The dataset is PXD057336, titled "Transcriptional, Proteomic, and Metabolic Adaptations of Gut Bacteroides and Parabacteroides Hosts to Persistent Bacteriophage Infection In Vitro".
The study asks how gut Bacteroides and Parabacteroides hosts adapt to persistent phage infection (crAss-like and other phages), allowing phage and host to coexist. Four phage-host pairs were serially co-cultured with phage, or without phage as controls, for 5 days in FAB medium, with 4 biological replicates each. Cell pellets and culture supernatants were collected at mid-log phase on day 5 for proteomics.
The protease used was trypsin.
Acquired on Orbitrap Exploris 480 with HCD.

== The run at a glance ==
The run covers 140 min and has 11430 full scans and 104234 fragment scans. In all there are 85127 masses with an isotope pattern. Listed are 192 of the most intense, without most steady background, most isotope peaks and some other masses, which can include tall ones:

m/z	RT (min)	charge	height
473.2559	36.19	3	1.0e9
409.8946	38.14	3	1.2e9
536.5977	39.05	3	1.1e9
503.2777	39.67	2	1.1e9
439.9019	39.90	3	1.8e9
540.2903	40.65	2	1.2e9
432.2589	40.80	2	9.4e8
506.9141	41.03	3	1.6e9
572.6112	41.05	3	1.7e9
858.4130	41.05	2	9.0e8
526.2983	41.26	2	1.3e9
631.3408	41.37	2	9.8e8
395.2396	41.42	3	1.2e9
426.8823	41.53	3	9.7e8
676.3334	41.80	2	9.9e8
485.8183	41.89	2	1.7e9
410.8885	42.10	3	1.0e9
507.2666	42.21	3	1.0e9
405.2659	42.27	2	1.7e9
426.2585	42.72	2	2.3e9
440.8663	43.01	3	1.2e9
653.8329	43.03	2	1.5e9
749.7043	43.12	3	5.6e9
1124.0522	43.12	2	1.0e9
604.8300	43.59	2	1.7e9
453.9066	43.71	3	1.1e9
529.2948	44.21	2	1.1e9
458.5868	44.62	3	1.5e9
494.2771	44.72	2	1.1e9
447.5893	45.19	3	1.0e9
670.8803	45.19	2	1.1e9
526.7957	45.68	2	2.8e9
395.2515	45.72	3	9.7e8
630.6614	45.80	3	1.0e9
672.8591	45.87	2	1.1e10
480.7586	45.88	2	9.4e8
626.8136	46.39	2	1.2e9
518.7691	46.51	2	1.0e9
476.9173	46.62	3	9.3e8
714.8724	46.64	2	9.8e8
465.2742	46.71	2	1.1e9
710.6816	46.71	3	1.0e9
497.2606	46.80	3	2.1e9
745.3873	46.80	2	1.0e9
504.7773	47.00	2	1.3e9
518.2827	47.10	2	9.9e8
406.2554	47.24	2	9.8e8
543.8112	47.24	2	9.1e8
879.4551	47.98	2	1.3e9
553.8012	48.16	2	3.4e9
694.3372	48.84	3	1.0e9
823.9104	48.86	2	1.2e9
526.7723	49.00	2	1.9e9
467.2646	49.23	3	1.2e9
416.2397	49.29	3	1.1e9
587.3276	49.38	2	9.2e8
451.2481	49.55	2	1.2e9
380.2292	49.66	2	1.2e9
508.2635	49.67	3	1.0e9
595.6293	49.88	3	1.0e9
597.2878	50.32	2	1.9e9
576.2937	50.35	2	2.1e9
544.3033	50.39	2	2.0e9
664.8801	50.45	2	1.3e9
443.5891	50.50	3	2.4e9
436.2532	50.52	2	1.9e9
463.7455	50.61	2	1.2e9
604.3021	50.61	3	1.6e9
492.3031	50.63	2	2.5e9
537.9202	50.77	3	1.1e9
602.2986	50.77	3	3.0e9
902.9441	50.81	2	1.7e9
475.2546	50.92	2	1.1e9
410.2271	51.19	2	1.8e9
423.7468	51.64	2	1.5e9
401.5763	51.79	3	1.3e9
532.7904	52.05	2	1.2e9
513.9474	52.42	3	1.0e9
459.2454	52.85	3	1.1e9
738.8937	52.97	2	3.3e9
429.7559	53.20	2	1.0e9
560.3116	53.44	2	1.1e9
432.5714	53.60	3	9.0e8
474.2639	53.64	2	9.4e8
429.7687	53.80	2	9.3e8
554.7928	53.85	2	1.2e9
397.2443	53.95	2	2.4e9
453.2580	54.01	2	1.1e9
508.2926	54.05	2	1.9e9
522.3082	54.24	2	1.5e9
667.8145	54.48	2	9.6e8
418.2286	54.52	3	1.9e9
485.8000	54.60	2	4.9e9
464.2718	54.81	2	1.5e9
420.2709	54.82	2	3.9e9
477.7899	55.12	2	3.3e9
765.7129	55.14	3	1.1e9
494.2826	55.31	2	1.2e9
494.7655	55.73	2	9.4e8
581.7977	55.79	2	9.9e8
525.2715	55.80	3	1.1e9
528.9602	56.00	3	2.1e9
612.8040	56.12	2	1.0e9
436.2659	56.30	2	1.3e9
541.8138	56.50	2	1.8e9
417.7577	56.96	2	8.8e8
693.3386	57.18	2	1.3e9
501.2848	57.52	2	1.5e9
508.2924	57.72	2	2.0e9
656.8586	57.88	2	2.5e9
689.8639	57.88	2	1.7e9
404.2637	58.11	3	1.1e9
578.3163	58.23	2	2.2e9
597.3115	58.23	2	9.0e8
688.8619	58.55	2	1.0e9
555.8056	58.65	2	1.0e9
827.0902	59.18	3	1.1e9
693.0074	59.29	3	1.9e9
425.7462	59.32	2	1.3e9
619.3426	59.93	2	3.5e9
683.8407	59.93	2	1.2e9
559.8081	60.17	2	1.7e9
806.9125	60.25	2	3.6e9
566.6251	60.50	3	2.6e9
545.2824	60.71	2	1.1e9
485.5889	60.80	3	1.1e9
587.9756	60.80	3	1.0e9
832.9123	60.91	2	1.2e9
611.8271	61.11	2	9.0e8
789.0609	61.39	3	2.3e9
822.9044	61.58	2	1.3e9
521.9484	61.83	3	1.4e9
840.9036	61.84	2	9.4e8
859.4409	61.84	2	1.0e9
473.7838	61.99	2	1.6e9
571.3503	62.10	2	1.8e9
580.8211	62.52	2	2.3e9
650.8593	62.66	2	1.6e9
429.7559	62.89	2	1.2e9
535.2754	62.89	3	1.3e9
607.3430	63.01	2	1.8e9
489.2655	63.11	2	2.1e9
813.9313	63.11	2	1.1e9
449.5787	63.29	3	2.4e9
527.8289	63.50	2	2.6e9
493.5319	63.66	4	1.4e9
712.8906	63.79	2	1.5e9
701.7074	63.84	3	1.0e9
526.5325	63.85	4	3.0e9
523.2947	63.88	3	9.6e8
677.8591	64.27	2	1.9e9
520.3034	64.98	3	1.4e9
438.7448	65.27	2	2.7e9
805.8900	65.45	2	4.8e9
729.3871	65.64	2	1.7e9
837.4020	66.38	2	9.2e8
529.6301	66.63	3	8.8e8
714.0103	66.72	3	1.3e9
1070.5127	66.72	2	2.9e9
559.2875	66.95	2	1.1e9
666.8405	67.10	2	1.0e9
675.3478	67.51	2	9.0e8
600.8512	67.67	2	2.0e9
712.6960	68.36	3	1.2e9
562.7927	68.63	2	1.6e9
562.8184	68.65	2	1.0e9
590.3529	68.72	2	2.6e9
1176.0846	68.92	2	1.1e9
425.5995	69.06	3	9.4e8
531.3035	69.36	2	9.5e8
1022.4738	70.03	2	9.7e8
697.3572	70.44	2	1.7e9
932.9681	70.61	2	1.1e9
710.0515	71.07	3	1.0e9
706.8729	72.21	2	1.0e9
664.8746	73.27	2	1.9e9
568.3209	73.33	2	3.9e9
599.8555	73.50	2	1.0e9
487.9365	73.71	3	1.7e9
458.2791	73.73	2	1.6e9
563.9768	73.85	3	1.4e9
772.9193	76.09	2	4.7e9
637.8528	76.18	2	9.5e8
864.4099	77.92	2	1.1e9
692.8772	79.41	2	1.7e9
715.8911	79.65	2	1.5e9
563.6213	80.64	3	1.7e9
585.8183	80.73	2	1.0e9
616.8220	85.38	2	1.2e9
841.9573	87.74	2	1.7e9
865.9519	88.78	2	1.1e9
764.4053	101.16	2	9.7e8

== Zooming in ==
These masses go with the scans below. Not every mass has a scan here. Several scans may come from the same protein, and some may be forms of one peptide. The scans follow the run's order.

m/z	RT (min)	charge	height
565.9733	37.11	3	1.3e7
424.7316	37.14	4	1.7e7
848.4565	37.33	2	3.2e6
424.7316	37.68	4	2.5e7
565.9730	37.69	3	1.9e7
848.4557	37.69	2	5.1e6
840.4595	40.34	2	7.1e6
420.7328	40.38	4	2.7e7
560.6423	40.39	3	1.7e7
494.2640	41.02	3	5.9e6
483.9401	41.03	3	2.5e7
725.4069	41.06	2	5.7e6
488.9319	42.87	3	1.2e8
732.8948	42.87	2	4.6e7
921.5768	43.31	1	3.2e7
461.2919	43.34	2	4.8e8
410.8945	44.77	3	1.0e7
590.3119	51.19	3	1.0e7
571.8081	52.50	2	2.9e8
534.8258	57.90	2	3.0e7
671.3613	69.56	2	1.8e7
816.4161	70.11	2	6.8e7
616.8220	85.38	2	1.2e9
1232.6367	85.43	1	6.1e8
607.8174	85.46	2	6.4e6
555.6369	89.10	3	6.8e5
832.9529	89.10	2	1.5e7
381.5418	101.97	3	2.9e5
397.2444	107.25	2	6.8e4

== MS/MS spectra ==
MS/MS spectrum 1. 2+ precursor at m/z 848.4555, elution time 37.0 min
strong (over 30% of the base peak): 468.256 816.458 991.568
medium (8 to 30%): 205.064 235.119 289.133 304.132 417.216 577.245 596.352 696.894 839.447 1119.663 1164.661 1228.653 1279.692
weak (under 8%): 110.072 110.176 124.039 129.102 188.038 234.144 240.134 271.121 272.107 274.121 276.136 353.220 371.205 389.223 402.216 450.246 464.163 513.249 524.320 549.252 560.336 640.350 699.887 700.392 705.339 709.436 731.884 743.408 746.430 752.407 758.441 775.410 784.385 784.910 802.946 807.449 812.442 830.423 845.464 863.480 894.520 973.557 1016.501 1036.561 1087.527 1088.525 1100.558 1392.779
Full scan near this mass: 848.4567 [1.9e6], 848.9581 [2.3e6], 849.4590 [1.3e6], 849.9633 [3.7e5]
Peptide matches:
1. GM[Oxidation]VLC[Carbamidomethyl]KPGQIKPHSK	0.99
Ion assignments:
- y2+, 234.144
- y3+, 371.205
- y4+, 468.256
- y5+, 596.352
- y6+, 709.436
- y8+, 894.520
- y9+, 991.568
- y10+, 1119.663
- y10++, 560.336
- y11+, 1279.692
- y11++, 640.350
- y12+, 1392.779
- y12++, 696.894
- y13++, 746.430
- b2+, 205.064
- b3+, 304.132
- b4+, 417.216
- b5+, 577.245
- b6+, 705.339
- b10+, 1100.558
- b11+, 1228.653
- b13++, 731.884
- b14++, 775.410
- y1-H2O+, 129.102
- y4-H2O+, 450.246
- y9-H2O+, 973.557
- b3-CH4SO+, 240.134
- b4-CH4SO+, 353.220
- b5-CH4SO+, 513.249
- b7-H2O+, 784.385
- b10-CH4SO+, 1036.561
- b11-CH4SO+, 1164.661
- a3+, 276.136
- a4+, 389.223
- a5+, 549.252
- precursor-CH4SO++, 816.458
- precursor-H2O++, 839.447
- int PH, 235.119
- int LC[Carbamidomethyl], 274.121
- int C[Carbamidomethyl]K, 289.133
- int LC[Carbamidomethyl]K, 402.216
- int PGQIK, 524.320
- H immonium, 110.072

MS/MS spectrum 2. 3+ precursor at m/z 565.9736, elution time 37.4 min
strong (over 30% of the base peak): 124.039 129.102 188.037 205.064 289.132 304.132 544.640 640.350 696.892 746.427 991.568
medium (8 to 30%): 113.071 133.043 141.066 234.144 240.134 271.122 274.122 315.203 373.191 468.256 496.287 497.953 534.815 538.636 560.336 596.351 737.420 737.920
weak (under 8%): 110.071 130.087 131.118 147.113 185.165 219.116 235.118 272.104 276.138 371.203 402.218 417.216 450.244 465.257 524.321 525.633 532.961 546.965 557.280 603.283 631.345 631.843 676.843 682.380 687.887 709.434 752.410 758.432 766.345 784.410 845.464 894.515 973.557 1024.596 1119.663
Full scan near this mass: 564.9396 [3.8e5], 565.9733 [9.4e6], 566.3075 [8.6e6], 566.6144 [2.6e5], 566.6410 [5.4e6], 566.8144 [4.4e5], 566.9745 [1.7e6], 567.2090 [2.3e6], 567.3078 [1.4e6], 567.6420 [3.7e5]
Same neutral mass as scan 1, in a different charge state and at about the same time. Shared peaks include that scan's y6+, y8+, y9+, y10+, y10++, y11++, y12++ and y13++.
Peptide matches:
1. GM[Oxidation]VLC[Carbamidomethyl]KPGQIKPHSK	0.99
Ion assignments:
- y1+, 147.113
- y2+, 234.144
- y3+, 371.203
- y4+, 468.256
- y5+, 596.351
- y6+, 709.434
- y8+, 894.515
- y9+, 991.568
- y9++, 496.287
- y10+, 1119.663
- y10++, 560.336
- y11++, 640.350
- y12++, 696.892
- y13++, 746.427
- y13+++, 497.953
- y14+++, 546.965
- b2+, 205.064
- b3+, 304.132
- b4+, 417.216
- y1-H2O+, 129.102
- y1-NH3+, 130.087
- y4-H2O+, 450.244
- y9-H2O+, 973.557
- y11-H2O++, 631.345
- y11-NH3++, 631.843
- y12-H2O++, 687.887
- y13-H2O++, 737.420
- y13-NH3++, 737.920
- b2-CH4SO+, 141.066
- b3-CH4SO+, 240.134
- a3+, 276.138
- precursor-CH4SO+++, 544.640
- int PH, 235.118
- int LC[Carbamidomethyl], 274.122
- int C[Carbamidomethyl]K, 289.132
- int VLC[Carbamidomethyl], 373.191
- int LC[Carbamidomethyl]K, 402.218
- int PGQIK, 524.321
- H immonium, 110.071
- C(cam) immonium, 133.043

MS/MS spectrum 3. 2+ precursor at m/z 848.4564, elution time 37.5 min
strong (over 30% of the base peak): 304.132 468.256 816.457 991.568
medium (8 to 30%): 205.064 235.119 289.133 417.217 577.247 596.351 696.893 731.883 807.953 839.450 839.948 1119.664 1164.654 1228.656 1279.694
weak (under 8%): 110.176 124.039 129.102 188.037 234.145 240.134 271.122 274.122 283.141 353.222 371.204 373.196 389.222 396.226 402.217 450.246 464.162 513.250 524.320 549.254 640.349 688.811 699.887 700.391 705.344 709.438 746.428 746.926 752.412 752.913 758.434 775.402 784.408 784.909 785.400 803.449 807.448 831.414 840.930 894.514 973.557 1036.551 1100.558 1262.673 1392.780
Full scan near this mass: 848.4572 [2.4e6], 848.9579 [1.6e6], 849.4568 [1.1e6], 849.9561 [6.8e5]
The same neutral mass as scan 2, at another charge and at about the same time. The peaks in common include that scan's y5+, y6+, y8+, y9+, y10+, y11++, y12++ and y13++.
Peptide matches:
1. GM[Oxidation]VLC[Carbamidomethyl]KPGQIKPHSK	0.99
Ion assignments:
- y2+, 234.145
- y3+, 371.204
- y4+, 468.256
- y5+, 596.351
- y6+, 709.438
- y8+, 894.514
- y9+, 991.568
- y10+, 1119.664
- y11+, 1279.694
- y11++, 640.349
- y12+, 1392.780
- y12++, 696.893
- y13++, 746.428
- b2+, 205.064
- b3+, 304.132
- b4+, 417.217
- b5+, 577.247
- b6+, 705.344
- b10+, 1100.558
- b11+, 1228.656
- b13++, 731.883
- b14++, 775.402
- y1-H2O+, 129.102
- y4-H2O+, 450.246
- y9-H2O+, 973.557
- y11-NH3+, 1262.673
- b3-CH4SO+, 240.134
- b5-CH4SO+, 513.250
- b11-CH4SO+, 1164.654
- a4+, 389.222
- a5+, 549.254
- precursor-CH4SO++, 816.457
- precursor-H2O++, 839.450
- precursor-NH3++, 839.948
- int PH, 235.119
- int LC[Carbamidomethyl], 274.122
- int PGQ, 283.141
- int C[Carbamidomethyl]K, 289.133
- int PGQI, 396.226
- int LC[Carbamidomethyl]K, 402.217
- int PGQIK, 524.320
- y13++ 13C, 746.926

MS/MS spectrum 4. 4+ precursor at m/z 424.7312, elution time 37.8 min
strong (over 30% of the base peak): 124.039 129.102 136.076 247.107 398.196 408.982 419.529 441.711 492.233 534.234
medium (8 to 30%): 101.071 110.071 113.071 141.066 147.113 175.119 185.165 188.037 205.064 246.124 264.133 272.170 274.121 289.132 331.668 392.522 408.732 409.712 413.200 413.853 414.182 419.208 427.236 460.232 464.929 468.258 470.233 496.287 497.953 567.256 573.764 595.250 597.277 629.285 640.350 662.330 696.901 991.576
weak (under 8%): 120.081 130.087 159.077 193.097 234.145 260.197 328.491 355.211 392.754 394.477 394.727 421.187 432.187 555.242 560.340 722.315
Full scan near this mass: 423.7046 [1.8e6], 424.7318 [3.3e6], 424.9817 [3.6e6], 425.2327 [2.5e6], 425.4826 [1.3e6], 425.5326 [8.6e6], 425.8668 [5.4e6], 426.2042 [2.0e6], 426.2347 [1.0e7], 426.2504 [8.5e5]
The same neutral mass as scan 1, at another charge. Shared peaks include that scan's b2+, y2+, y4+, y9+, y10++ and y11++.
Peptide matches:
1. GM[Oxidation]VLC[Carbamidomethyl]KPGQIKPHSK	0.99
Ion assignments:
- y1+, 147.113
- y2+, 234.145
- y4+, 468.258
- y9+, 991.576
- y9++, 496.287
- y10++, 560.340
- y11++, 640.350
- y11+++, 427.236
- y12+++, 464.929
- y13+++, 497.953
- b2+, 205.064
- y1-H2O+, 129.102
- y1-NH3+, 130.087
- b2-CH4SO+, 141.066
- precursor-CH4SO++++, 408.732
- Q immonium, 101.071
- H immonium, 110.071
- precursor-CH4SO++++ 13C, 408.982

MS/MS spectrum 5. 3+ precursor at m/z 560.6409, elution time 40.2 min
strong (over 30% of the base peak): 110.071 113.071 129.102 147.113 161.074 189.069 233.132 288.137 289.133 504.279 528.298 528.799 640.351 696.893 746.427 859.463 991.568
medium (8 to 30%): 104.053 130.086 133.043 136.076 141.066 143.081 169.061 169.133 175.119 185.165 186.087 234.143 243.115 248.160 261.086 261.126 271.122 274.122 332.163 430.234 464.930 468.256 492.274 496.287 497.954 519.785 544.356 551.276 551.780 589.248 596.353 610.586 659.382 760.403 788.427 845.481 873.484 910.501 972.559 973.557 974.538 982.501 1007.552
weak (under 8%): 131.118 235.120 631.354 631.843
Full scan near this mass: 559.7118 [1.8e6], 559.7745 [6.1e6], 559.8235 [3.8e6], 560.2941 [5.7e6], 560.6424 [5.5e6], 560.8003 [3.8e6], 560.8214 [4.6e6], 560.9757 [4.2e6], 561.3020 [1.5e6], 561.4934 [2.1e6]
Against scan 4, this peptide measures about 15.99 Da lighter. Shared peaks include that scan's y1+, y2+, y4+, y9+, y9++, y11++, y12+++ and y13+++. Shifted by that mass: that scan's b2+ to 189.069.
Peptide matches:
1. GMVLC[Carbamidomethyl]KPGQIKPHSK	0.99
Ion assignments:
- y1+, 147.113
- y2+, 234.143
- y4+, 468.256
- y5+, 596.353
- y9+, 991.568
- y9++, 496.287
- y11++, 640.351
- y12++, 696.893
- y12+++, 464.930
- y13++, 746.427
- y13+++, 497.954
- b2+, 189.069
- b3+, 288.137
- y1-H2O+, 129.102
- y1-NH3+, 130.086
- y9-H2O+, 973.557
- y9-NH3+, 974.538
- y11-NH3++, 631.843
- a2+, 161.074
- M immonium, 104.053
- H immonium, 110.071
- C(cam) immonium, 133.043
Further peaks fit a co-eluting peptide: M[Oxidation]LAEDLKQR, charge 2, m/z 560.29; its peaks: y1+ 175.119, b2+ 261.126, b3+ 332.163, y4+ 544.356, y5+ 659.382, y6+ 788.427, y7+ 859.463

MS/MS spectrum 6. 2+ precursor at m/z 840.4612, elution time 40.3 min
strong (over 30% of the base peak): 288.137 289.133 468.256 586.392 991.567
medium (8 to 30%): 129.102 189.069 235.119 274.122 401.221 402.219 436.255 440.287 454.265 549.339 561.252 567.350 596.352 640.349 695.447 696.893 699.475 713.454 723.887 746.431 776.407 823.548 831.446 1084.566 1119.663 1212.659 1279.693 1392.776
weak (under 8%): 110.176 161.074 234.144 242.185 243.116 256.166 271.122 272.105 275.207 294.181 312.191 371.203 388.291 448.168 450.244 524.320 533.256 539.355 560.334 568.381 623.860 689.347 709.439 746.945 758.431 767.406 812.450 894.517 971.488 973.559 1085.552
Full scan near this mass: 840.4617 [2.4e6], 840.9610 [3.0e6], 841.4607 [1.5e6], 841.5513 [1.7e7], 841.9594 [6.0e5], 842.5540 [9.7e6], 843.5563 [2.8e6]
Same neutral mass as scan 5, at another charge and at about the same time. The peaks in common include that scan's b3+, y2+, y4+, y5+, y9+, y11++, y12++ and y13++.
Peptide matches:
1. GMVLC[Carbamidomethyl]KPGQIKPHSK	0.99
Ion assignments:
- y2+, 234.144
- y3+, 371.203
- y4+, 468.256
- y5+, 596.352
- y6+, 709.439
- y8+, 894.517
- y9+, 991.567
- y10+, 1119.663
- y10++, 560.334
- y11+, 1279.693
- y11++, 640.349
- y12+, 1392.776
- y12++, 696.893
- y13++, 746.431
- b2+, 189.069
- b3+, 288.137
- b4+, 401.221
- b5+, 561.252
- b6+, 689.347
- b9+, 971.488
- b10+, 1084.566
- b11+, 1212.659
- b13++, 723.887
- b14++, 767.406
- y1-H2O+, 129.102
- y4-H2O+, 450.244
- y9-H2O+, 973.559
- a2+, 161.074
- a5+, 533.256
- precursor-H2O++, 831.446
- int PH, 235.119
- int IK, 242.185
- int LC[Carbamidomethyl], 274.122
- int C[Carbamidomethyl]K, 289.133
- int LC[Carbamidomethyl]K, 402.219
- int PGQIK, 524.320

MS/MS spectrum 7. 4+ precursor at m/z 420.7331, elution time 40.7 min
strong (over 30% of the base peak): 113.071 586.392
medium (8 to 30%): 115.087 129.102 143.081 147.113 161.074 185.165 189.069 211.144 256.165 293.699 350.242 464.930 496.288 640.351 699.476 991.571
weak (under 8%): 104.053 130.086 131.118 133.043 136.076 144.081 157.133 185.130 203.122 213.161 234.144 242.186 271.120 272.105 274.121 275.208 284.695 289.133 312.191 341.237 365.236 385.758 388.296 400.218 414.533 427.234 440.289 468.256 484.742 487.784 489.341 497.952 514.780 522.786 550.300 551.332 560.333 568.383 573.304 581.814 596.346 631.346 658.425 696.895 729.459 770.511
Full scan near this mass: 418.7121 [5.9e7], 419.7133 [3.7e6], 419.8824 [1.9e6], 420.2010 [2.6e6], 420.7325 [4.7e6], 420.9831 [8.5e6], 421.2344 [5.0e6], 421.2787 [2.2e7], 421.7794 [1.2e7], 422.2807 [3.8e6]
Same neutral mass as scan 5, at another charge and at about the same time. Recurring here: scan 5's y4+, y5+, y9+, y9++, y11++, y12++, y12+++ and y13+++.
Peptide matches:
1. GMVLC[Carbamidomethyl]KPGQIKPHSK	0.99
Ion assignments:
- y1+, 147.113
- y2+, 234.144
- y4+, 468.256
- y5+, 596.346
- y9+, 991.571
- y9++, 496.288
- y10++, 560.333
- y11++, 640.351
- y11+++, 427.234
- y12++, 696.895
- y12+++, 464.930
- y13+++, 497.952
- b2+, 189.069
- y1-H2O+, 129.102
- y1-NH3+, 130.086
- y10-H2O++, 551.332
- y11-H2O++, 631.346
- a2+, 161.074
- M immonium, 104.053
- C(cam) immonium, 133.043
Further peaks fit a co-eluting peptide: AALPTLKK, charge 2, m/z 421.28; its peaks: b2+ 143.081, b3+ 256.165, y2+ 275.208, y4+ 489.341, y5+ 586.392, y6+ 699.476, y7+ 770.511

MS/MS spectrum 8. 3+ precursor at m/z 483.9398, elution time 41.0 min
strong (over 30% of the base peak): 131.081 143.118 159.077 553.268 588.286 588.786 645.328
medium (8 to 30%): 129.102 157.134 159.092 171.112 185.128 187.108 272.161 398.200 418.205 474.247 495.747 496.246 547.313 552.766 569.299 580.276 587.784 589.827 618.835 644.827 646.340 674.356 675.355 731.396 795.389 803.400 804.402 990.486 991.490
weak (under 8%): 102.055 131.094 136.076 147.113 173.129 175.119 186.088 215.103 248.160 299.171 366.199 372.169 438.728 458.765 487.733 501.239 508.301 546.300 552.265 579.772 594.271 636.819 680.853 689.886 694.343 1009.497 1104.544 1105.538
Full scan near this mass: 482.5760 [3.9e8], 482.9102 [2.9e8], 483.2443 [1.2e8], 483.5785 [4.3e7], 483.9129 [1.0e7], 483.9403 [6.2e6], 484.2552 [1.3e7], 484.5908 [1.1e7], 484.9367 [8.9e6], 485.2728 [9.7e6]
Peptide matches:
1. ASIYVLKKEEGGR	0.99
Ion assignments:
- y1+, 175.119
- y4+, 418.205
- y8++, 458.765
- y9++, 508.301
- y10++, 589.827
- y12++, 689.886
- b2+, 159.077
- b3+, 272.161
- a2+, 131.081
- E immonium, 102.055
- Y immonium, 136.076

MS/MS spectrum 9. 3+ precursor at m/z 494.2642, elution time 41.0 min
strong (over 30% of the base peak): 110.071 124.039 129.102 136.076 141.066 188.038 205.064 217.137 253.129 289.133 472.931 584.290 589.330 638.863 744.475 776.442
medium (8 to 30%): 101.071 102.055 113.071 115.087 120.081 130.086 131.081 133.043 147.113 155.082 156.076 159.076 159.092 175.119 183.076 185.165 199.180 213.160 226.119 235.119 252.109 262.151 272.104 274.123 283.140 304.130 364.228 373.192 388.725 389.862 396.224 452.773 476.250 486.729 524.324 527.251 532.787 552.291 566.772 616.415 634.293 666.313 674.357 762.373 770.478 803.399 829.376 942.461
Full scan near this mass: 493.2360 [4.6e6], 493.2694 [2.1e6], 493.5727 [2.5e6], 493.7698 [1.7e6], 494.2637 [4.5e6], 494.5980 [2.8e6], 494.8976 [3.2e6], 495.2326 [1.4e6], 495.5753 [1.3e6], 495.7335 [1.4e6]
Compared with scan 4, the neutral mass is about 215.12 Da lighter. Shared peaks include that scan's b2+. Moved by the same mass, divided by the ion's charge: scan 4's y4+ to 253.129 (y2+ here), y9+ to 776.442 (y7+ here), y9++ to 388.725 (y7++ here), y10++ to 452.773 (y8++ here), y11++ to 532.787 (y9++ here).
Peptide matches:
1. GM[Oxidation]VLC[Carbamidomethyl]KPGQIKPH	0.99
Ion assignments:
- y1+, 156.076
- y2+, 253.129
- y7+, 776.442
- y7++, 388.725
- y8++, 452.773
- y9++, 532.787
- y10++, 589.330
- y11++, 638.863
- b2+, 205.064
- b3+, 304.130
- y2-H2O+, 235.119
- b2-CH4SO+, 141.066
- precursor-CH4SO+++, 472.931
- int PGQ, 283.140
- int VLC[Carbamidomethyl], 373.192
- int PGQI, 396.224
- Q immonium, 101.071
- H immonium, 110.071
- C(cam) immonium, 133.043

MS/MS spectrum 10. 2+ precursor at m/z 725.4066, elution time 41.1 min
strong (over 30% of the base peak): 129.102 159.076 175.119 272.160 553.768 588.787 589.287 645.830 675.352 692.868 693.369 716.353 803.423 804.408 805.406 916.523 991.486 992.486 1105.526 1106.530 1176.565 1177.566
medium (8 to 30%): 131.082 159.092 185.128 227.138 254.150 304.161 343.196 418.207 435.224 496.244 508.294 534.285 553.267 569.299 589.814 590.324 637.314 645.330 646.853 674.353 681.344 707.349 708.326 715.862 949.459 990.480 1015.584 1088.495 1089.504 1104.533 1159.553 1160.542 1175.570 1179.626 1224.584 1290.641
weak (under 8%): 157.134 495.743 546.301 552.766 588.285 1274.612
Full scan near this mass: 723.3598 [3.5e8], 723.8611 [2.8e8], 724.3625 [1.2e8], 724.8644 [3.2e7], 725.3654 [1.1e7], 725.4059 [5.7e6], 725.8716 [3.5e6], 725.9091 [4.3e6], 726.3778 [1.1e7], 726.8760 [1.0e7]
The same neutral mass as scan 8, in a different charge state and at about the same time. Recurring here: scan 8's b2+, b3+, y1+, y4+ and y9++.
Peptide matches:
1. ASIYVLKKEEGGR	0.99
Ion assignments:
- y1+, 175.119
- y4+, 418.207
- y6+, 675.352
- y7+, 803.423
- y8+, 916.523
- y9+, 1015.584
- y9++, 508.294
- b2+, 159.076
- b3+, 272.160
- b4+, 435.224
- b5+, 534.285
- b3-H2O+, 254.150
- a2+, 131.082

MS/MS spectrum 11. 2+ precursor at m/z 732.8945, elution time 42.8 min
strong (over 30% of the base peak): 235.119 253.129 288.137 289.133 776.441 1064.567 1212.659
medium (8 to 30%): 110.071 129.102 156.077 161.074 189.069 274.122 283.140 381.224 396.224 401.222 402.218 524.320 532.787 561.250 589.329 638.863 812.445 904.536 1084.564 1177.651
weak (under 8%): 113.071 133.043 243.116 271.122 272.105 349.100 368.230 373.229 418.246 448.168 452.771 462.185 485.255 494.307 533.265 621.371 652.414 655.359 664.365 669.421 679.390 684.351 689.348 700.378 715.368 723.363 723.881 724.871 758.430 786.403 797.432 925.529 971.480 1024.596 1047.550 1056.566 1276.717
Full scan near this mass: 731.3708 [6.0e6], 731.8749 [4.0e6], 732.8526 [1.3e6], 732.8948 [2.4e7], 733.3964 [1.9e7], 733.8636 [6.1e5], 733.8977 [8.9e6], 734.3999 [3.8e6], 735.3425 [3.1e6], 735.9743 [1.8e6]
Against scan 9, this peptide measures about 16.00 Da lighter. The peaks in common include that scan's y1+, y2+, y7+, y8++, y9++, y10++ and y11++. Moved by the same mass: that scan's b2+ to 189.069, b3+ to 288.137.
Peptide matches:
1. GMVLC[Carbamidomethyl]KPGQIKPH	0.99
Ion assignments:
- y1+, 156.077
- y2+, 253.129
- y3+, 381.224
- y4+, 494.307
- y6+, 679.390
- y7+, 776.441
- y8+, 904.536
- y8++, 452.771
- y9+, 1064.567
- y9++, 532.787
- y10+, 1177.651
- y10++, 589.329
- y11+, 1276.717
- y11++, 638.863
- b2+, 189.069
- b3+, 288.137
- b4+, 401.222
- b5+, 561.250
- b6+, 689.348
- b7+, 786.403
- b9+, 971.480
- b10+, 1084.564
- b11+, 1212.659
- b12++, 655.359
- y2-H2O+, 235.119
- a2+, 161.074
- a4+, 373.229
- a10+, 1056.566
- int LC[Carbamidomethyl], 274.122
- int PGQ, 283.140
- int C[Carbamidomethyl]K, 289.133
- int PGQI, 396.224
- int LC[Carbamidomethyl]K, 402.218
- int PGQIK, 524.320
- int PGQIKP, 621.371
- H immonium, 110.071
- C(cam) immonium, 133.043

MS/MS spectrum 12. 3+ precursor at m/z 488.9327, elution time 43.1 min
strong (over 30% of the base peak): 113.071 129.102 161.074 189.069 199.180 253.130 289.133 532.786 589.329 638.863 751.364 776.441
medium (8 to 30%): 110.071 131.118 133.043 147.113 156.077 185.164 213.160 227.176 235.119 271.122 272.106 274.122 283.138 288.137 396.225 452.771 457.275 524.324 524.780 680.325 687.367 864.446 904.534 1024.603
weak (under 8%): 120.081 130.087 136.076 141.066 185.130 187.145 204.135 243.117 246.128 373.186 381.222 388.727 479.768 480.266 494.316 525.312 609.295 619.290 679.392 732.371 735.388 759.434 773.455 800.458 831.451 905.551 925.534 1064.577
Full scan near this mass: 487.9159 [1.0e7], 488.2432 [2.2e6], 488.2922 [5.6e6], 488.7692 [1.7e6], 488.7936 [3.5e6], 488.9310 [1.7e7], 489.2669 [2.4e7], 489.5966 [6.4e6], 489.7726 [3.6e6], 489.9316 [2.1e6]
The same neutral mass as scan 11, in a different charge state and at about the same time. Recurring here: that scan's y6+, y7+, y8+, y8++, y9+, y9++, y10++ and y11++.
Peptide matches:
1. GMVLC[Carbamidomethyl]KPGQIKPH	0.99
Ion assignments:
- y1+, 156.077
- y2+, 253.130
- y3+, 381.222
- y6+, 679.392
- y7+, 776.441
- y7++, 388.727
- y8+, 904.534
- y8++, 452.771
- y9+, 1064.577
- y9++, 532.786
- y10++, 589.329
- y11++, 638.863
- b2+, 189.069
- b3+, 288.137
- y2-H2O+, 235.119
- a2+, 161.074
- int VL-CO, 185.164
- int VL, 213.160
- int LC[Carbamidomethyl]-CO, 246.128
- int LC[Carbamidomethyl], 274.122
- int PGQ, 283.138
- int C[Carbamidomethyl]K, 289.133
- int PGQI, 396.225
- H immonium, 110.071
- C(cam) immonium, 133.043

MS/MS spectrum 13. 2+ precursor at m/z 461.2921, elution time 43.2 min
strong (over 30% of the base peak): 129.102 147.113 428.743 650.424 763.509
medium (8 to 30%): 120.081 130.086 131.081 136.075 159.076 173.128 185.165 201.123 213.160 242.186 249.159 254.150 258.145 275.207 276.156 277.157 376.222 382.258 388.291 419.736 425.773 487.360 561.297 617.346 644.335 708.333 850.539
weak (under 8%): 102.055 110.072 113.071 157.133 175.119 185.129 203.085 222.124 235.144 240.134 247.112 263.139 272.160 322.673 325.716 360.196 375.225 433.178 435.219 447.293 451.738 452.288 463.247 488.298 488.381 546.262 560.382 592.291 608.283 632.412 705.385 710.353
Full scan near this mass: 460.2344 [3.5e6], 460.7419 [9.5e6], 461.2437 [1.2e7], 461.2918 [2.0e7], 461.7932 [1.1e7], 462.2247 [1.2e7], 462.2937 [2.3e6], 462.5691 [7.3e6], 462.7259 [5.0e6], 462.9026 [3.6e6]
Compared with scan 8, this peptide measures about 528.23 Da lighter. The peaks in common include scan 8's b2+ and b3+. Shifted by that mass, divided by the ion's charge: scan 8's y10++ to 325.716 (y5++ here), y12++ to 425.773 (y7++ here).
Peptide matches:
1. ASIYVLKK	0.99
Ion assignments:
- y1+, 147.113
- y2+, 275.207
- y3+, 388.291
- y4+, 487.360
- y5+, 650.424
- y5++, 325.716
- y6+, 763.509
- y6++, 382.258
- y7+, 850.539
- y7++, 425.773
- b2+, 159.076
- b3+, 272.160
- b4+, 435.219
- y1-H2O+, 129.102
- y1-NH3+, 130.086
- b3-H2O+, 254.150
- a2+, 131.081
- precursor-H2O++, 452.288
- int SI-CO, 173.128
- int VL-CO, 185.165
- int SI, 201.123
- int VL, 213.160
- int YV-CO, 235.144
- int LK, 242.186
- int IY-CO, 249.159
- int YV, 263.139
- int IY, 277.157
- int IYV, 376.222
- Y immonium, 136.075

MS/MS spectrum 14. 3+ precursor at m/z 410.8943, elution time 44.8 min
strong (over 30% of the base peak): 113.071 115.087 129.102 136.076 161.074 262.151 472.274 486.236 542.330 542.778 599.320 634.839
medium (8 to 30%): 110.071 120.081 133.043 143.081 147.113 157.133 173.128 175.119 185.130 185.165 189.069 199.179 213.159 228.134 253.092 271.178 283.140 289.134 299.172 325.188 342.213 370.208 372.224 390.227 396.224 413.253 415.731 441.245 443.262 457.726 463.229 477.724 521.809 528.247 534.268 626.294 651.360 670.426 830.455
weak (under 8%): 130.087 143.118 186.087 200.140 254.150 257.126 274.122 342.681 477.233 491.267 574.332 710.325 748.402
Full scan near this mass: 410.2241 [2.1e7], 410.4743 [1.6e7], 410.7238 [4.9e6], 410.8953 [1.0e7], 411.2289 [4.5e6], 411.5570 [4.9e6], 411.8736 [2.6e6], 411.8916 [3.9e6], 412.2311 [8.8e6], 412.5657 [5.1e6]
Relative to scan 11, this peptide measures about 234.11 Da lighter. The peaks in common include scan 11's b2+. Shifted by that mass, divided by the ion's charge: that scan's y3+ to 147.113 (y1+ here), y7+ to 542.330 (y5+ here), y8+ to 670.426 (y6+ here), y9+ to 830.455 (y7+ here), y9++ to 415.731 (y7++ here).
Peptide matches:
1. GMVLC[Carbamidomethyl]KPGQIK	0.99
Ion assignments:
- y1+, 147.113
- y5+, 542.330
- y6+, 670.426
- y7+, 830.455
- y7++, 415.731
- y8++, 472.274
- y9++, 521.809
- b2+, 189.069
- y1-H2O+, 129.102
- y1-NH3+, 130.087
- b10-NH3++, 534.268
- a2+, 161.074
- int PGQ, 283.140
- int GQI, 299.172
- int PGQI, 396.224
- C(cam) immonium, 133.043

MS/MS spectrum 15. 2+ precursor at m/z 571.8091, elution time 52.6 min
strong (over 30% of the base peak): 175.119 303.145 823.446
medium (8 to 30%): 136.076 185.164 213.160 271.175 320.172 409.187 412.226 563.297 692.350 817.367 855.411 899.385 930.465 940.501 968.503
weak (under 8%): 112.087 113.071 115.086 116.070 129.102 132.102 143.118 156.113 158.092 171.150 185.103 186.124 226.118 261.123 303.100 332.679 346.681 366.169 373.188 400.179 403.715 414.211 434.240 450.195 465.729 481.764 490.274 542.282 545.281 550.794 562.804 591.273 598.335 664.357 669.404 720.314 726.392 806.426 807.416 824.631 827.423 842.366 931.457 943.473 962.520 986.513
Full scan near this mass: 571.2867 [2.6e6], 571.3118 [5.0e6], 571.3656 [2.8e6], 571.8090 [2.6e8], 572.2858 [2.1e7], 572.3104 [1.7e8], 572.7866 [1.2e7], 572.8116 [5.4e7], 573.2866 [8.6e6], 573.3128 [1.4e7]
Peptide matches:
1. YRPQFYLR	0.50
2. YRPQFYIR	0.50
Ion assignments (top candidate):
- y1+, 175.119
- y4+, 598.335
- y5+, 726.392
- y6+, 823.446
- y6++, 412.226
- y7++, 490.274
- b2+, 320.172
- b4+, 545.281
- b5+, 692.350
- b5++, 346.681
- b6+, 855.411
- b7+, 968.503
- y1-NH3+, 158.092
- y2-NH3+, 271.175
- y3-NH3+, 434.240
- y6-NH3+, 806.426
- y6-NH3++, 403.715
- y7-NH3+, 962.520
- y7-NH3++, 481.764
- b2-NH3+, 303.145
- a5+, 664.357
- a6+, 827.423
- a7+, 940.501
- precursor-H2O++, 562.804
- precursor-NH3++, 563.297
- int PQ, 226.118
- int PQF, 373.188
- R-NH3 immonium, 112.087
- Y immonium, 136.076

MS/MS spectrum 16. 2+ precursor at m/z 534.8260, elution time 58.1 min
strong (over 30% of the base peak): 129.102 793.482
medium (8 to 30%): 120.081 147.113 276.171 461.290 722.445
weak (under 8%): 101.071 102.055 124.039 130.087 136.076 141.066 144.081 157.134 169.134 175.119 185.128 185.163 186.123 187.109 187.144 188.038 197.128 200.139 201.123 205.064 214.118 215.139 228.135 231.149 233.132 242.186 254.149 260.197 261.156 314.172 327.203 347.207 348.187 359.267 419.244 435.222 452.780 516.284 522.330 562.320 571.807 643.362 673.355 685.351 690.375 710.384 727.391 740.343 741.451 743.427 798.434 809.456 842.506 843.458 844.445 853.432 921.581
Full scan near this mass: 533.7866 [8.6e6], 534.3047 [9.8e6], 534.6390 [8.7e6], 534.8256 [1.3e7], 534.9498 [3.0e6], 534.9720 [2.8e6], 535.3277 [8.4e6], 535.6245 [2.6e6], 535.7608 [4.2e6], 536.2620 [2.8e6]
Peptide matches:
1. FKASIYVLK	0.99
Ion assignments:
- y1+, 147.113
- y2+, 260.197
- y3+, 359.267
- y4+, 522.330
- y6+, 722.445
- y7+, 793.482
- y8+, 921.581
- y8++, 461.290
- b2+, 276.171
- b3+, 347.207
- b6+, 710.384
- b7+, 809.456
- y1-H2O+, 129.102
- y1-NH3+, 130.087
- y2-H2O+, 242.186
- y8-NH3++, 452.780
- int ASIY, 435.222
- F immonium, 120.081
- Y immonium, 136.076
Further peaks fit a co-eluting peptide: IAKLEQDLQTLSNK, charge 3, m/z 534.30; its peaks: b2+ 185.128, y2+ 261.156, y3+ 348.187, y5+ 562.320, y6+ 690.375, b7+ 798.434

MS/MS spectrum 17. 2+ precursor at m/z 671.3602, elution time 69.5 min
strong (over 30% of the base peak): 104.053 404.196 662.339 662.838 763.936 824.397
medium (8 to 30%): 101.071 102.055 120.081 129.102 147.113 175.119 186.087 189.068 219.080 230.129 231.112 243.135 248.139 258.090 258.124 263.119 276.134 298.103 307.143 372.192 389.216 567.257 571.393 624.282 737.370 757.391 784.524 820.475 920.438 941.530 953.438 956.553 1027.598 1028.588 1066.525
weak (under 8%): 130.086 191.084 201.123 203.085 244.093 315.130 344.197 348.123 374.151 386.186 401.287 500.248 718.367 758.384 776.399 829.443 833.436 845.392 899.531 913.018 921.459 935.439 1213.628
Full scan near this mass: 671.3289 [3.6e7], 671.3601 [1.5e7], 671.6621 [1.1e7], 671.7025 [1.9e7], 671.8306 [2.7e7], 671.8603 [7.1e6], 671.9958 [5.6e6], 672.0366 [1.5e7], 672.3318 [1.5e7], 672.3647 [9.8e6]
Peptide matches:
1. QGEAGDNVGLLLR	0.90
Ion assignments:
- y1+, 175.119
- y3+, 401.287
- y5+, 571.393
- y8+, 899.531
- y9+, 956.553
- y10+, 1027.598
- b2+, 186.087
- b3+, 315.130
- b3-NH3+, 298.103
- a1+, 101.071
- E immonium, 102.055

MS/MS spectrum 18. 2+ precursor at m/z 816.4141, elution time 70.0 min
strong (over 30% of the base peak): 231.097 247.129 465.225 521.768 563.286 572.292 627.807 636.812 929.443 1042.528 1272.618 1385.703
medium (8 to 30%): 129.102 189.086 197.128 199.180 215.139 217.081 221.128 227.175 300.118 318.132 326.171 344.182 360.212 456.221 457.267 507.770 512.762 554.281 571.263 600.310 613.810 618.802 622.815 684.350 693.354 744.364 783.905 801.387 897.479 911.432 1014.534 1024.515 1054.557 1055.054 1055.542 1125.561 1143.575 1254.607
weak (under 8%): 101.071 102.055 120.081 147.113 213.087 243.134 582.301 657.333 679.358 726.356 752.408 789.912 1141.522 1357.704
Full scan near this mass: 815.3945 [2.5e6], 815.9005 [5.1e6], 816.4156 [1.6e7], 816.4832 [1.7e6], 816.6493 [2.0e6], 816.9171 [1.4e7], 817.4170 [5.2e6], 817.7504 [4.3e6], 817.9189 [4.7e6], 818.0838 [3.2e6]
Peptide matches:
1. EGGRTVGSGQITEILD	0.99
Ion assignments:
- y2+, 247.129
- y3+, 360.212
- b6+, 600.310
- b7+, 657.333
- b8+, 744.364
- b9+, 801.387
- b10+, 929.443
- b10++, 465.225
- b11+, 1042.528
- b11++, 521.768
- b12+, 1143.575
- b12++, 572.292
- b13+, 1272.618
- b13++, 636.812
- b14+, 1385.703
- b14++, 693.354
- b6-H2O+, 582.301
- b8-H2O+, 726.356
- b10-H2O+, 911.432
- b10-H2O++, 456.221
- b11-H2O+, 1024.515
- b11-H2O++, 512.762
- b12-H2O+, 1125.561
- b12-H2O++, 563.286
- b13-H2O+, 1254.607
- b13-H2O++, 627.807
- b14-H2O++, 684.350
- a1+, 102.055
- a11+, 1014.534
- a14+, 1357.704
- int IT-H2O, 197.128
- int IL-CO, 199.180
- int TE-H2O, 213.087
- int IT, 215.139
- int IL, 227.175
- int TE, 231.097
- int EI, 243.134
- int ITE-H2O, 326.171
- int ITE, 344.182
- int ITEI, 457.267
- Q immonium, 101.071

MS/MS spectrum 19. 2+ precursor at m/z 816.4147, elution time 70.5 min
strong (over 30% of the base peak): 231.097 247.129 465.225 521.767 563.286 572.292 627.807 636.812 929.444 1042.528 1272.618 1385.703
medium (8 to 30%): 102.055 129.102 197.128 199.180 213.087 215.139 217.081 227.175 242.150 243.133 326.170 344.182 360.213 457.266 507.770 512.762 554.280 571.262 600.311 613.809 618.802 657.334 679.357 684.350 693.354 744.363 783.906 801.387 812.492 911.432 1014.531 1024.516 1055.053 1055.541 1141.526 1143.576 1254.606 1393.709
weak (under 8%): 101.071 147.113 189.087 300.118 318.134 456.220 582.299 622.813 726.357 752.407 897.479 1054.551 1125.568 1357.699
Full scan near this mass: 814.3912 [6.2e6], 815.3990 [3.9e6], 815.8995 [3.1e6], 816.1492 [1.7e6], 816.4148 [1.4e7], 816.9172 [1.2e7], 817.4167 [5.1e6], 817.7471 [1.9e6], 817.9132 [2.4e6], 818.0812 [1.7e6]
Same precursor as scan 18. Shared peaks include scan 18's b12+, b12++, b13+, b13++, b14+, b14++, y2+ and y3+.
Peptide matches:
1. EGGRTVGSGQITEILD	0.99
Ion assignments:
- y2+, 247.129
- y3+, 360.213
- b6+, 600.311
- b7+, 657.334
- b8+, 744.363
- b9+, 801.387
- b10+, 929.444
- b10++, 465.225
- b11+, 1042.528
- b11++, 521.767
- b12+, 1143.576
- b12++, 572.292
- b13+, 1272.618
- b13++, 636.812
- b14+, 1385.703
- b14++, 693.354
- b6-H2O+, 582.299
- b8-H2O+, 726.357
- b10-H2O+, 911.432
- b10-H2O++, 456.220
- b11-H2O+, 1024.516
- b11-H2O++, 512.762
- b12-H2O+, 1125.568
- b12-H2O++, 563.286
- b13-H2O+, 1254.606
- b13-H2O++, 627.807
- b14-H2O++, 684.350
- a1+, 102.055
- a11+, 1014.531
- a14+, 1357.699
- int IT-H2O, 197.128
- int IL-CO, 199.180
- int TE-H2O, 213.087
- int IT, 215.139
- int IL, 227.175
- int TE, 231.097
- int QI, 242.150
- int EI, 243.133
- int ITE-H2O, 326.170
- int ITE, 344.182
- int ITEI, 457.266
- Q immonium, 101.071

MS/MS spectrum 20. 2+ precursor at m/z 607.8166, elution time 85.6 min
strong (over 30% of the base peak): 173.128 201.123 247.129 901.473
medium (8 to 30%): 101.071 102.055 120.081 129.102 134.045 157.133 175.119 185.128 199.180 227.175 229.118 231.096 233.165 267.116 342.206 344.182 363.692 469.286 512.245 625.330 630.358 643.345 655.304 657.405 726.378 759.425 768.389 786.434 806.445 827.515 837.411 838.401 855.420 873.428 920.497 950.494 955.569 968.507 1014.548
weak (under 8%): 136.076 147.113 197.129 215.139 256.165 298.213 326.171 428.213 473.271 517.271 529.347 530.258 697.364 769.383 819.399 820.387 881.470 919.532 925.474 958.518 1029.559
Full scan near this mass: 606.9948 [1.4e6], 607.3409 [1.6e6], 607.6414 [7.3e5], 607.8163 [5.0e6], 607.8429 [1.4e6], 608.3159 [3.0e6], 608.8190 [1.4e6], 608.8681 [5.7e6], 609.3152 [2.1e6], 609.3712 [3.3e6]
Relative to scan 18, the neutral mass is about 417.19 Da lighter. Recurring here: scan 18's y2+. Moved by the same mass: scan 18's b12+ to 726.378 (b8+ here), b13+ to 855.420 (b9+ here), b14+ to 968.507 (b10+ here).
Peptide matches:
1. TVGSGQIT[Dehydrated]EILD	0.65
2. TVGSGQITE[Dehydrated]ILD	0.20
3. anything else	0.15
Ion assignments (top candidate):
- y1+, 134.045
- y2+, 247.129
- b2+, 201.123
- b6+, 530.258
- b7+, 643.345
- b8+, 726.378
- b9+, 855.420
- b10+, 968.507
- y2-H2O+, 229.118
- y3-H2O+, 342.206
- b6-H2O+, 512.245
- b7-H2O+, 625.330
- b9-H2O+, 837.411
- b9-NH3+, 838.401
- b10-H2O+, 950.494
- a2+, 173.128
- int IT[Dehydrated], 197.129
- int IL-CO, 199.180
- int IL, 227.175
- int IT[Dehydrated]E, 326.171
- Q immonium, 101.071
- E immonium, 102.055

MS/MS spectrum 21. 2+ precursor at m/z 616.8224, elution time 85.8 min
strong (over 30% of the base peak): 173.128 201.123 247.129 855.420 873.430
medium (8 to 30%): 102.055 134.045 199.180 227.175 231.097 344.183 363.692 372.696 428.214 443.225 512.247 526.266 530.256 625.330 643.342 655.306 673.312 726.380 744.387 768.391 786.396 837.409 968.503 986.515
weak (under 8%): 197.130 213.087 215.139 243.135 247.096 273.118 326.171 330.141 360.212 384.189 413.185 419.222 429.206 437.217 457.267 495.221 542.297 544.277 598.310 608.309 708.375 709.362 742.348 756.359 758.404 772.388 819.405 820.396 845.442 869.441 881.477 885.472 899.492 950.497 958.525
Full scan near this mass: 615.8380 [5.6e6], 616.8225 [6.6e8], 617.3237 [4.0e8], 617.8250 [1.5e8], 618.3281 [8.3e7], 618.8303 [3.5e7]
Relative to scan 18, this peptide measures about 399.18 Da lighter. The peaks in common include scan 18's y2+ and y3+. Shifted by that mass: that scan's b6+ to 201.123 (b2+ here), b10+ to 530.256 (b6+ here), b11+ to 643.342 (b7+ here), b12+ to 744.387 (b8+ here), b13+ to 873.430 (b9+ here).
Peptide matches:
1. TVGSGQITEILD	0.99
Ion assignments:
- y1+, 134.045
- y2+, 247.129
- y3+, 360.212
- b2+, 201.123
- b6+, 530.256
- b7+, 643.342
- b8+, 744.387
- b9+, 873.430
- b10+, 986.515
- b5-H2O+, 384.189
- b6-H2O+, 512.247
- b7-H2O+, 625.330
- b8-H2O+, 726.380
- b9-H2O+, 855.420
- b10-H2O+, 968.503
- a2+, 173.128
- a9+, 845.442
- a10+, 958.525
- precursor-NH3++, 608.309
- int IT-H2O, 197.130
- int IL-CO, 199.180
- int TE-H2O, 213.087
- int IT, 215.139
- int IL, 227.175
- int TE, 231.097
- int EI, 243.135
- int SGQ, 273.118
- int ITE-H2O, 326.171
- int GSGQ, 330.141
- int ITE, 344.183
- int ITEI, 457.267
- E immonium, 102.055

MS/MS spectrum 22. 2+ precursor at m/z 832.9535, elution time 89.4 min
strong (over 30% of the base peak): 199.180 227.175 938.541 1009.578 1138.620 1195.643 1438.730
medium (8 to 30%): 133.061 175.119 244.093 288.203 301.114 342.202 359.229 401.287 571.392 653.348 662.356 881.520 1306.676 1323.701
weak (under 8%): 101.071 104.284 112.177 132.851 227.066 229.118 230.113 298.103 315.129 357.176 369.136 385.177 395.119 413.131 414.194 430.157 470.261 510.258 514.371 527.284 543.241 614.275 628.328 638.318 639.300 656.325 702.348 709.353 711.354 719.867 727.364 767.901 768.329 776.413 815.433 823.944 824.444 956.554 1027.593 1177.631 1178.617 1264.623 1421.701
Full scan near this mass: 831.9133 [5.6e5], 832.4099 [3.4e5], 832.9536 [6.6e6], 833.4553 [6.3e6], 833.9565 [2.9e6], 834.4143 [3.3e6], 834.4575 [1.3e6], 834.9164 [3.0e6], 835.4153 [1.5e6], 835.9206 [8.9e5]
Compared with scan 17, this peptide measures about 323.19 Da heavier. The peaks in common include that scan's y1+, y3+ and y5+.
Peptide matches:
1. LLDQGEAGD[Dehydrated]NVGLLLR	0.85
2. anything else	0.15
Ion assignments:
- y1+, 175.119
- y2+, 288.203
- y3+, 401.287
- y4+, 514.371
- y5+, 571.392
- y8+, 881.520
- y9+, 938.541
- y10+, 1009.578
- y11+, 1138.620
- y12+, 1195.643
- y13+, 1323.701
- y13++, 662.356
- y14+, 1438.730
- y14++, 719.867
- y15++, 776.413
- b2+, 227.175
- b3+, 342.202
- b4+, 470.261
- b5+, 527.284
- b6+, 656.325
- b7+, 727.364
- b13+, 1264.623
- y12-H2O+, 1177.631
- y12-NH3+, 1178.617
- y13-NH3+, 1306.676
- y13-H2O++, 653.348
- y14-NH3+, 1421.701
- y14-NH3++, 711.354
- y15-NH3++, 767.901
- b5-NH3+, 510.258
- b6-H2O+, 638.318
- b6-NH3+, 639.300
- b7-H2O+, 709.353
- a2+, 199.180
- a6+, 628.328
- precursor-H2O++, 823.944
- precursor-NH3++, 824.444
- int LD, 229.118
- int DQ, 244.093
- int DQG, 301.114
- int QGE, 315.129
- int LDQ, 357.176
- int DQGE, 430.157
- Q immonium, 101.071

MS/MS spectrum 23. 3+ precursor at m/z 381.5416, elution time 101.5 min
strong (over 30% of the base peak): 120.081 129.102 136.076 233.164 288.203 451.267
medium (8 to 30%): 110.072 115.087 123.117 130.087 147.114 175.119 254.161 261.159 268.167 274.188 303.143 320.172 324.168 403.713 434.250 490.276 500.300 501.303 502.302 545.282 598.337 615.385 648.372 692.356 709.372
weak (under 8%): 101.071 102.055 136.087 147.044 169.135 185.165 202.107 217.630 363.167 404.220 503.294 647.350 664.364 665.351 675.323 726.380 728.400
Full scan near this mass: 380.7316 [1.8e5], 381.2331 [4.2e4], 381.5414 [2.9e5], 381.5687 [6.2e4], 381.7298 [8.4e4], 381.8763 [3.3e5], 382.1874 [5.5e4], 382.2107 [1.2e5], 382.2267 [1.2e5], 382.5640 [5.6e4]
Peptide matches:
1. YRPQFYLR	0.50
2. YRPQFYIR	0.50
Ion assignments (top candidate):
- y1+, 175.119
- y2+, 288.203
- y3+, 451.267
- y4+, 598.337
- y7++, 490.276
- b2+, 320.172
- b4+, 545.282
- b5+, 692.356
- y5-NH3+, 709.372
- y6-NH3++, 403.713
- b2-NH3+, 303.143
- b5-NH3+, 675.323
- int RP, 254.161
- Q immonium, 101.071
- F immonium, 120.081
- Y immonium, 136.076

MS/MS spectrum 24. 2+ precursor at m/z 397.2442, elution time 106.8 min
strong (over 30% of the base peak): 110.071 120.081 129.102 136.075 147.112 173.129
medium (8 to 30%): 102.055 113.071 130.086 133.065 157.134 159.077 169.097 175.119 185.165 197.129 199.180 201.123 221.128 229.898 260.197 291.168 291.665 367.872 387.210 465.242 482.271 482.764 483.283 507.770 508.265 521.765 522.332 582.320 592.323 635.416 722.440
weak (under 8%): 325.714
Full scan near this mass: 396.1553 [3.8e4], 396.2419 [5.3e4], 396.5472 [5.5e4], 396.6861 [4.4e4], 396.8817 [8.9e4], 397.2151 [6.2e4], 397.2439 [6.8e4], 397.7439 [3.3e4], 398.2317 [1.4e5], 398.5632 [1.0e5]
Relative to scan 13, the neutral mass is about 128.10 Da lighter. The peaks in common include that scan's b2+ and y1+. Moved by the same mass: scan 13's y3+ to 260.197 (y2+ here), y5+ to 522.332 (y4+ here), y6+ to 635.416 (y5+ here), y7+ to 722.440 (y6+ here).
Peptide matches:
1. ASIYVLK	0.99
Ion assignments:
- y1+, 147.112
- y2+, 260.197
- y4+, 522.332
- y5+, 635.416
- y6+, 722.440
- b2+, 159.077
- y1-H2O+, 129.102
- y1-NH3+, 130.086
- Y immonium, 136.075

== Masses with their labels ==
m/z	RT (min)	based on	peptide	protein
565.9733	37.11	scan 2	GM[Oxidation]VLC[Carbamidomethyl]KPGQIKPHSK	tuf
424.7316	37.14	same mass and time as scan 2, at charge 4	GM[Oxidation]VLC[Carbamidomethyl]KPGQIKPHSK	tuf
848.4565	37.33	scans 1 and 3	GM[Oxidation]VLC[Carbamidomethyl]KPGQIKPHSK	tuf
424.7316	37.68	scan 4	GM[Oxidation]VLC[Carbamidomethyl]KPGQIKPHSK	tuf
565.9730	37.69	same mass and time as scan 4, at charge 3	GM[Oxidation]VLC[Carbamidomethyl]KPGQIKPHSK	tuf
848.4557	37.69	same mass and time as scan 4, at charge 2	GM[Oxidation]VLC[Carbamidomethyl]KPGQIKPHSK	tuf
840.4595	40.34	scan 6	GMVLC[Carbamidomethyl]KPGQIKPHSK	tuf
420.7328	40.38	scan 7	GMVLC[Carbamidomethyl]KPGQIKPHSK	tuf
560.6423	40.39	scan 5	GMVLC[Carbamidomethyl]KPGQIKPHSK	tuf
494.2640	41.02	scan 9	GM[Oxidation]VLC[Carbamidomethyl]KPGQIKPH	tuf
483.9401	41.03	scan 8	ASIYVLKKEEGGR	tuf
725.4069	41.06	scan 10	ASIYVLKKEEGGR	tuf
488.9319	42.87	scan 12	GMVLC[Carbamidomethyl]KPGQIKPH	tuf
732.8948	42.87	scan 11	GMVLC[Carbamidomethyl]KPGQIKPH	tuf
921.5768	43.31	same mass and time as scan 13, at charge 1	ASIYVLKK	tuf
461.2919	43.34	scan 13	ASIYVLKK	tuf
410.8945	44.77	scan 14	GMVLC[Carbamidomethyl]KPGQIK	tuf
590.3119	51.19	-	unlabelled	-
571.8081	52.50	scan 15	YRPQFYLR (I or L uncertain)	tuf
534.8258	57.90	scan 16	FKASIYVLK	tuf
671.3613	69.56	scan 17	QGEAGDNVGLLLR	tuf
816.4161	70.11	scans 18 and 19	EGGRTVGSGQITEILD	tuf
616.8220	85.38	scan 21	TVGSGQITEILD	tuf
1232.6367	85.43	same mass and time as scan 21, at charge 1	TVGSGQITEILD	tuf
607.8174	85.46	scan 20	TVGSGQIT[Dehydrated]EILD (site uncertain)	tuf
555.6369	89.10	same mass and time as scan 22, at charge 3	LLDQGEAGD[Dehydrated]NVGLLLR	tuf
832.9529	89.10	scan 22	LLDQGEAGD[Dehydrated]NVGLLLR	tuf
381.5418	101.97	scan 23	YRPQFYLR (I or L uncertain)	tuf
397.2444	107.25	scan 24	ASIYVLK	tuf

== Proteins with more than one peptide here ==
- Scans 1, 2, 3, 4, 5, 6, 7, 8, 9, 10, 11, 12, 13, 14, 15, 16, 17, 18, 19, 20, 21, 22, 23 and 24: 12 peptides of Elongation factor Tu (tuf, A0A4Q5HIY9, Bacteroides intestinalis). These scans cover residues 265-280, 290-319, 327-334 and 379-394 of its 394 residues.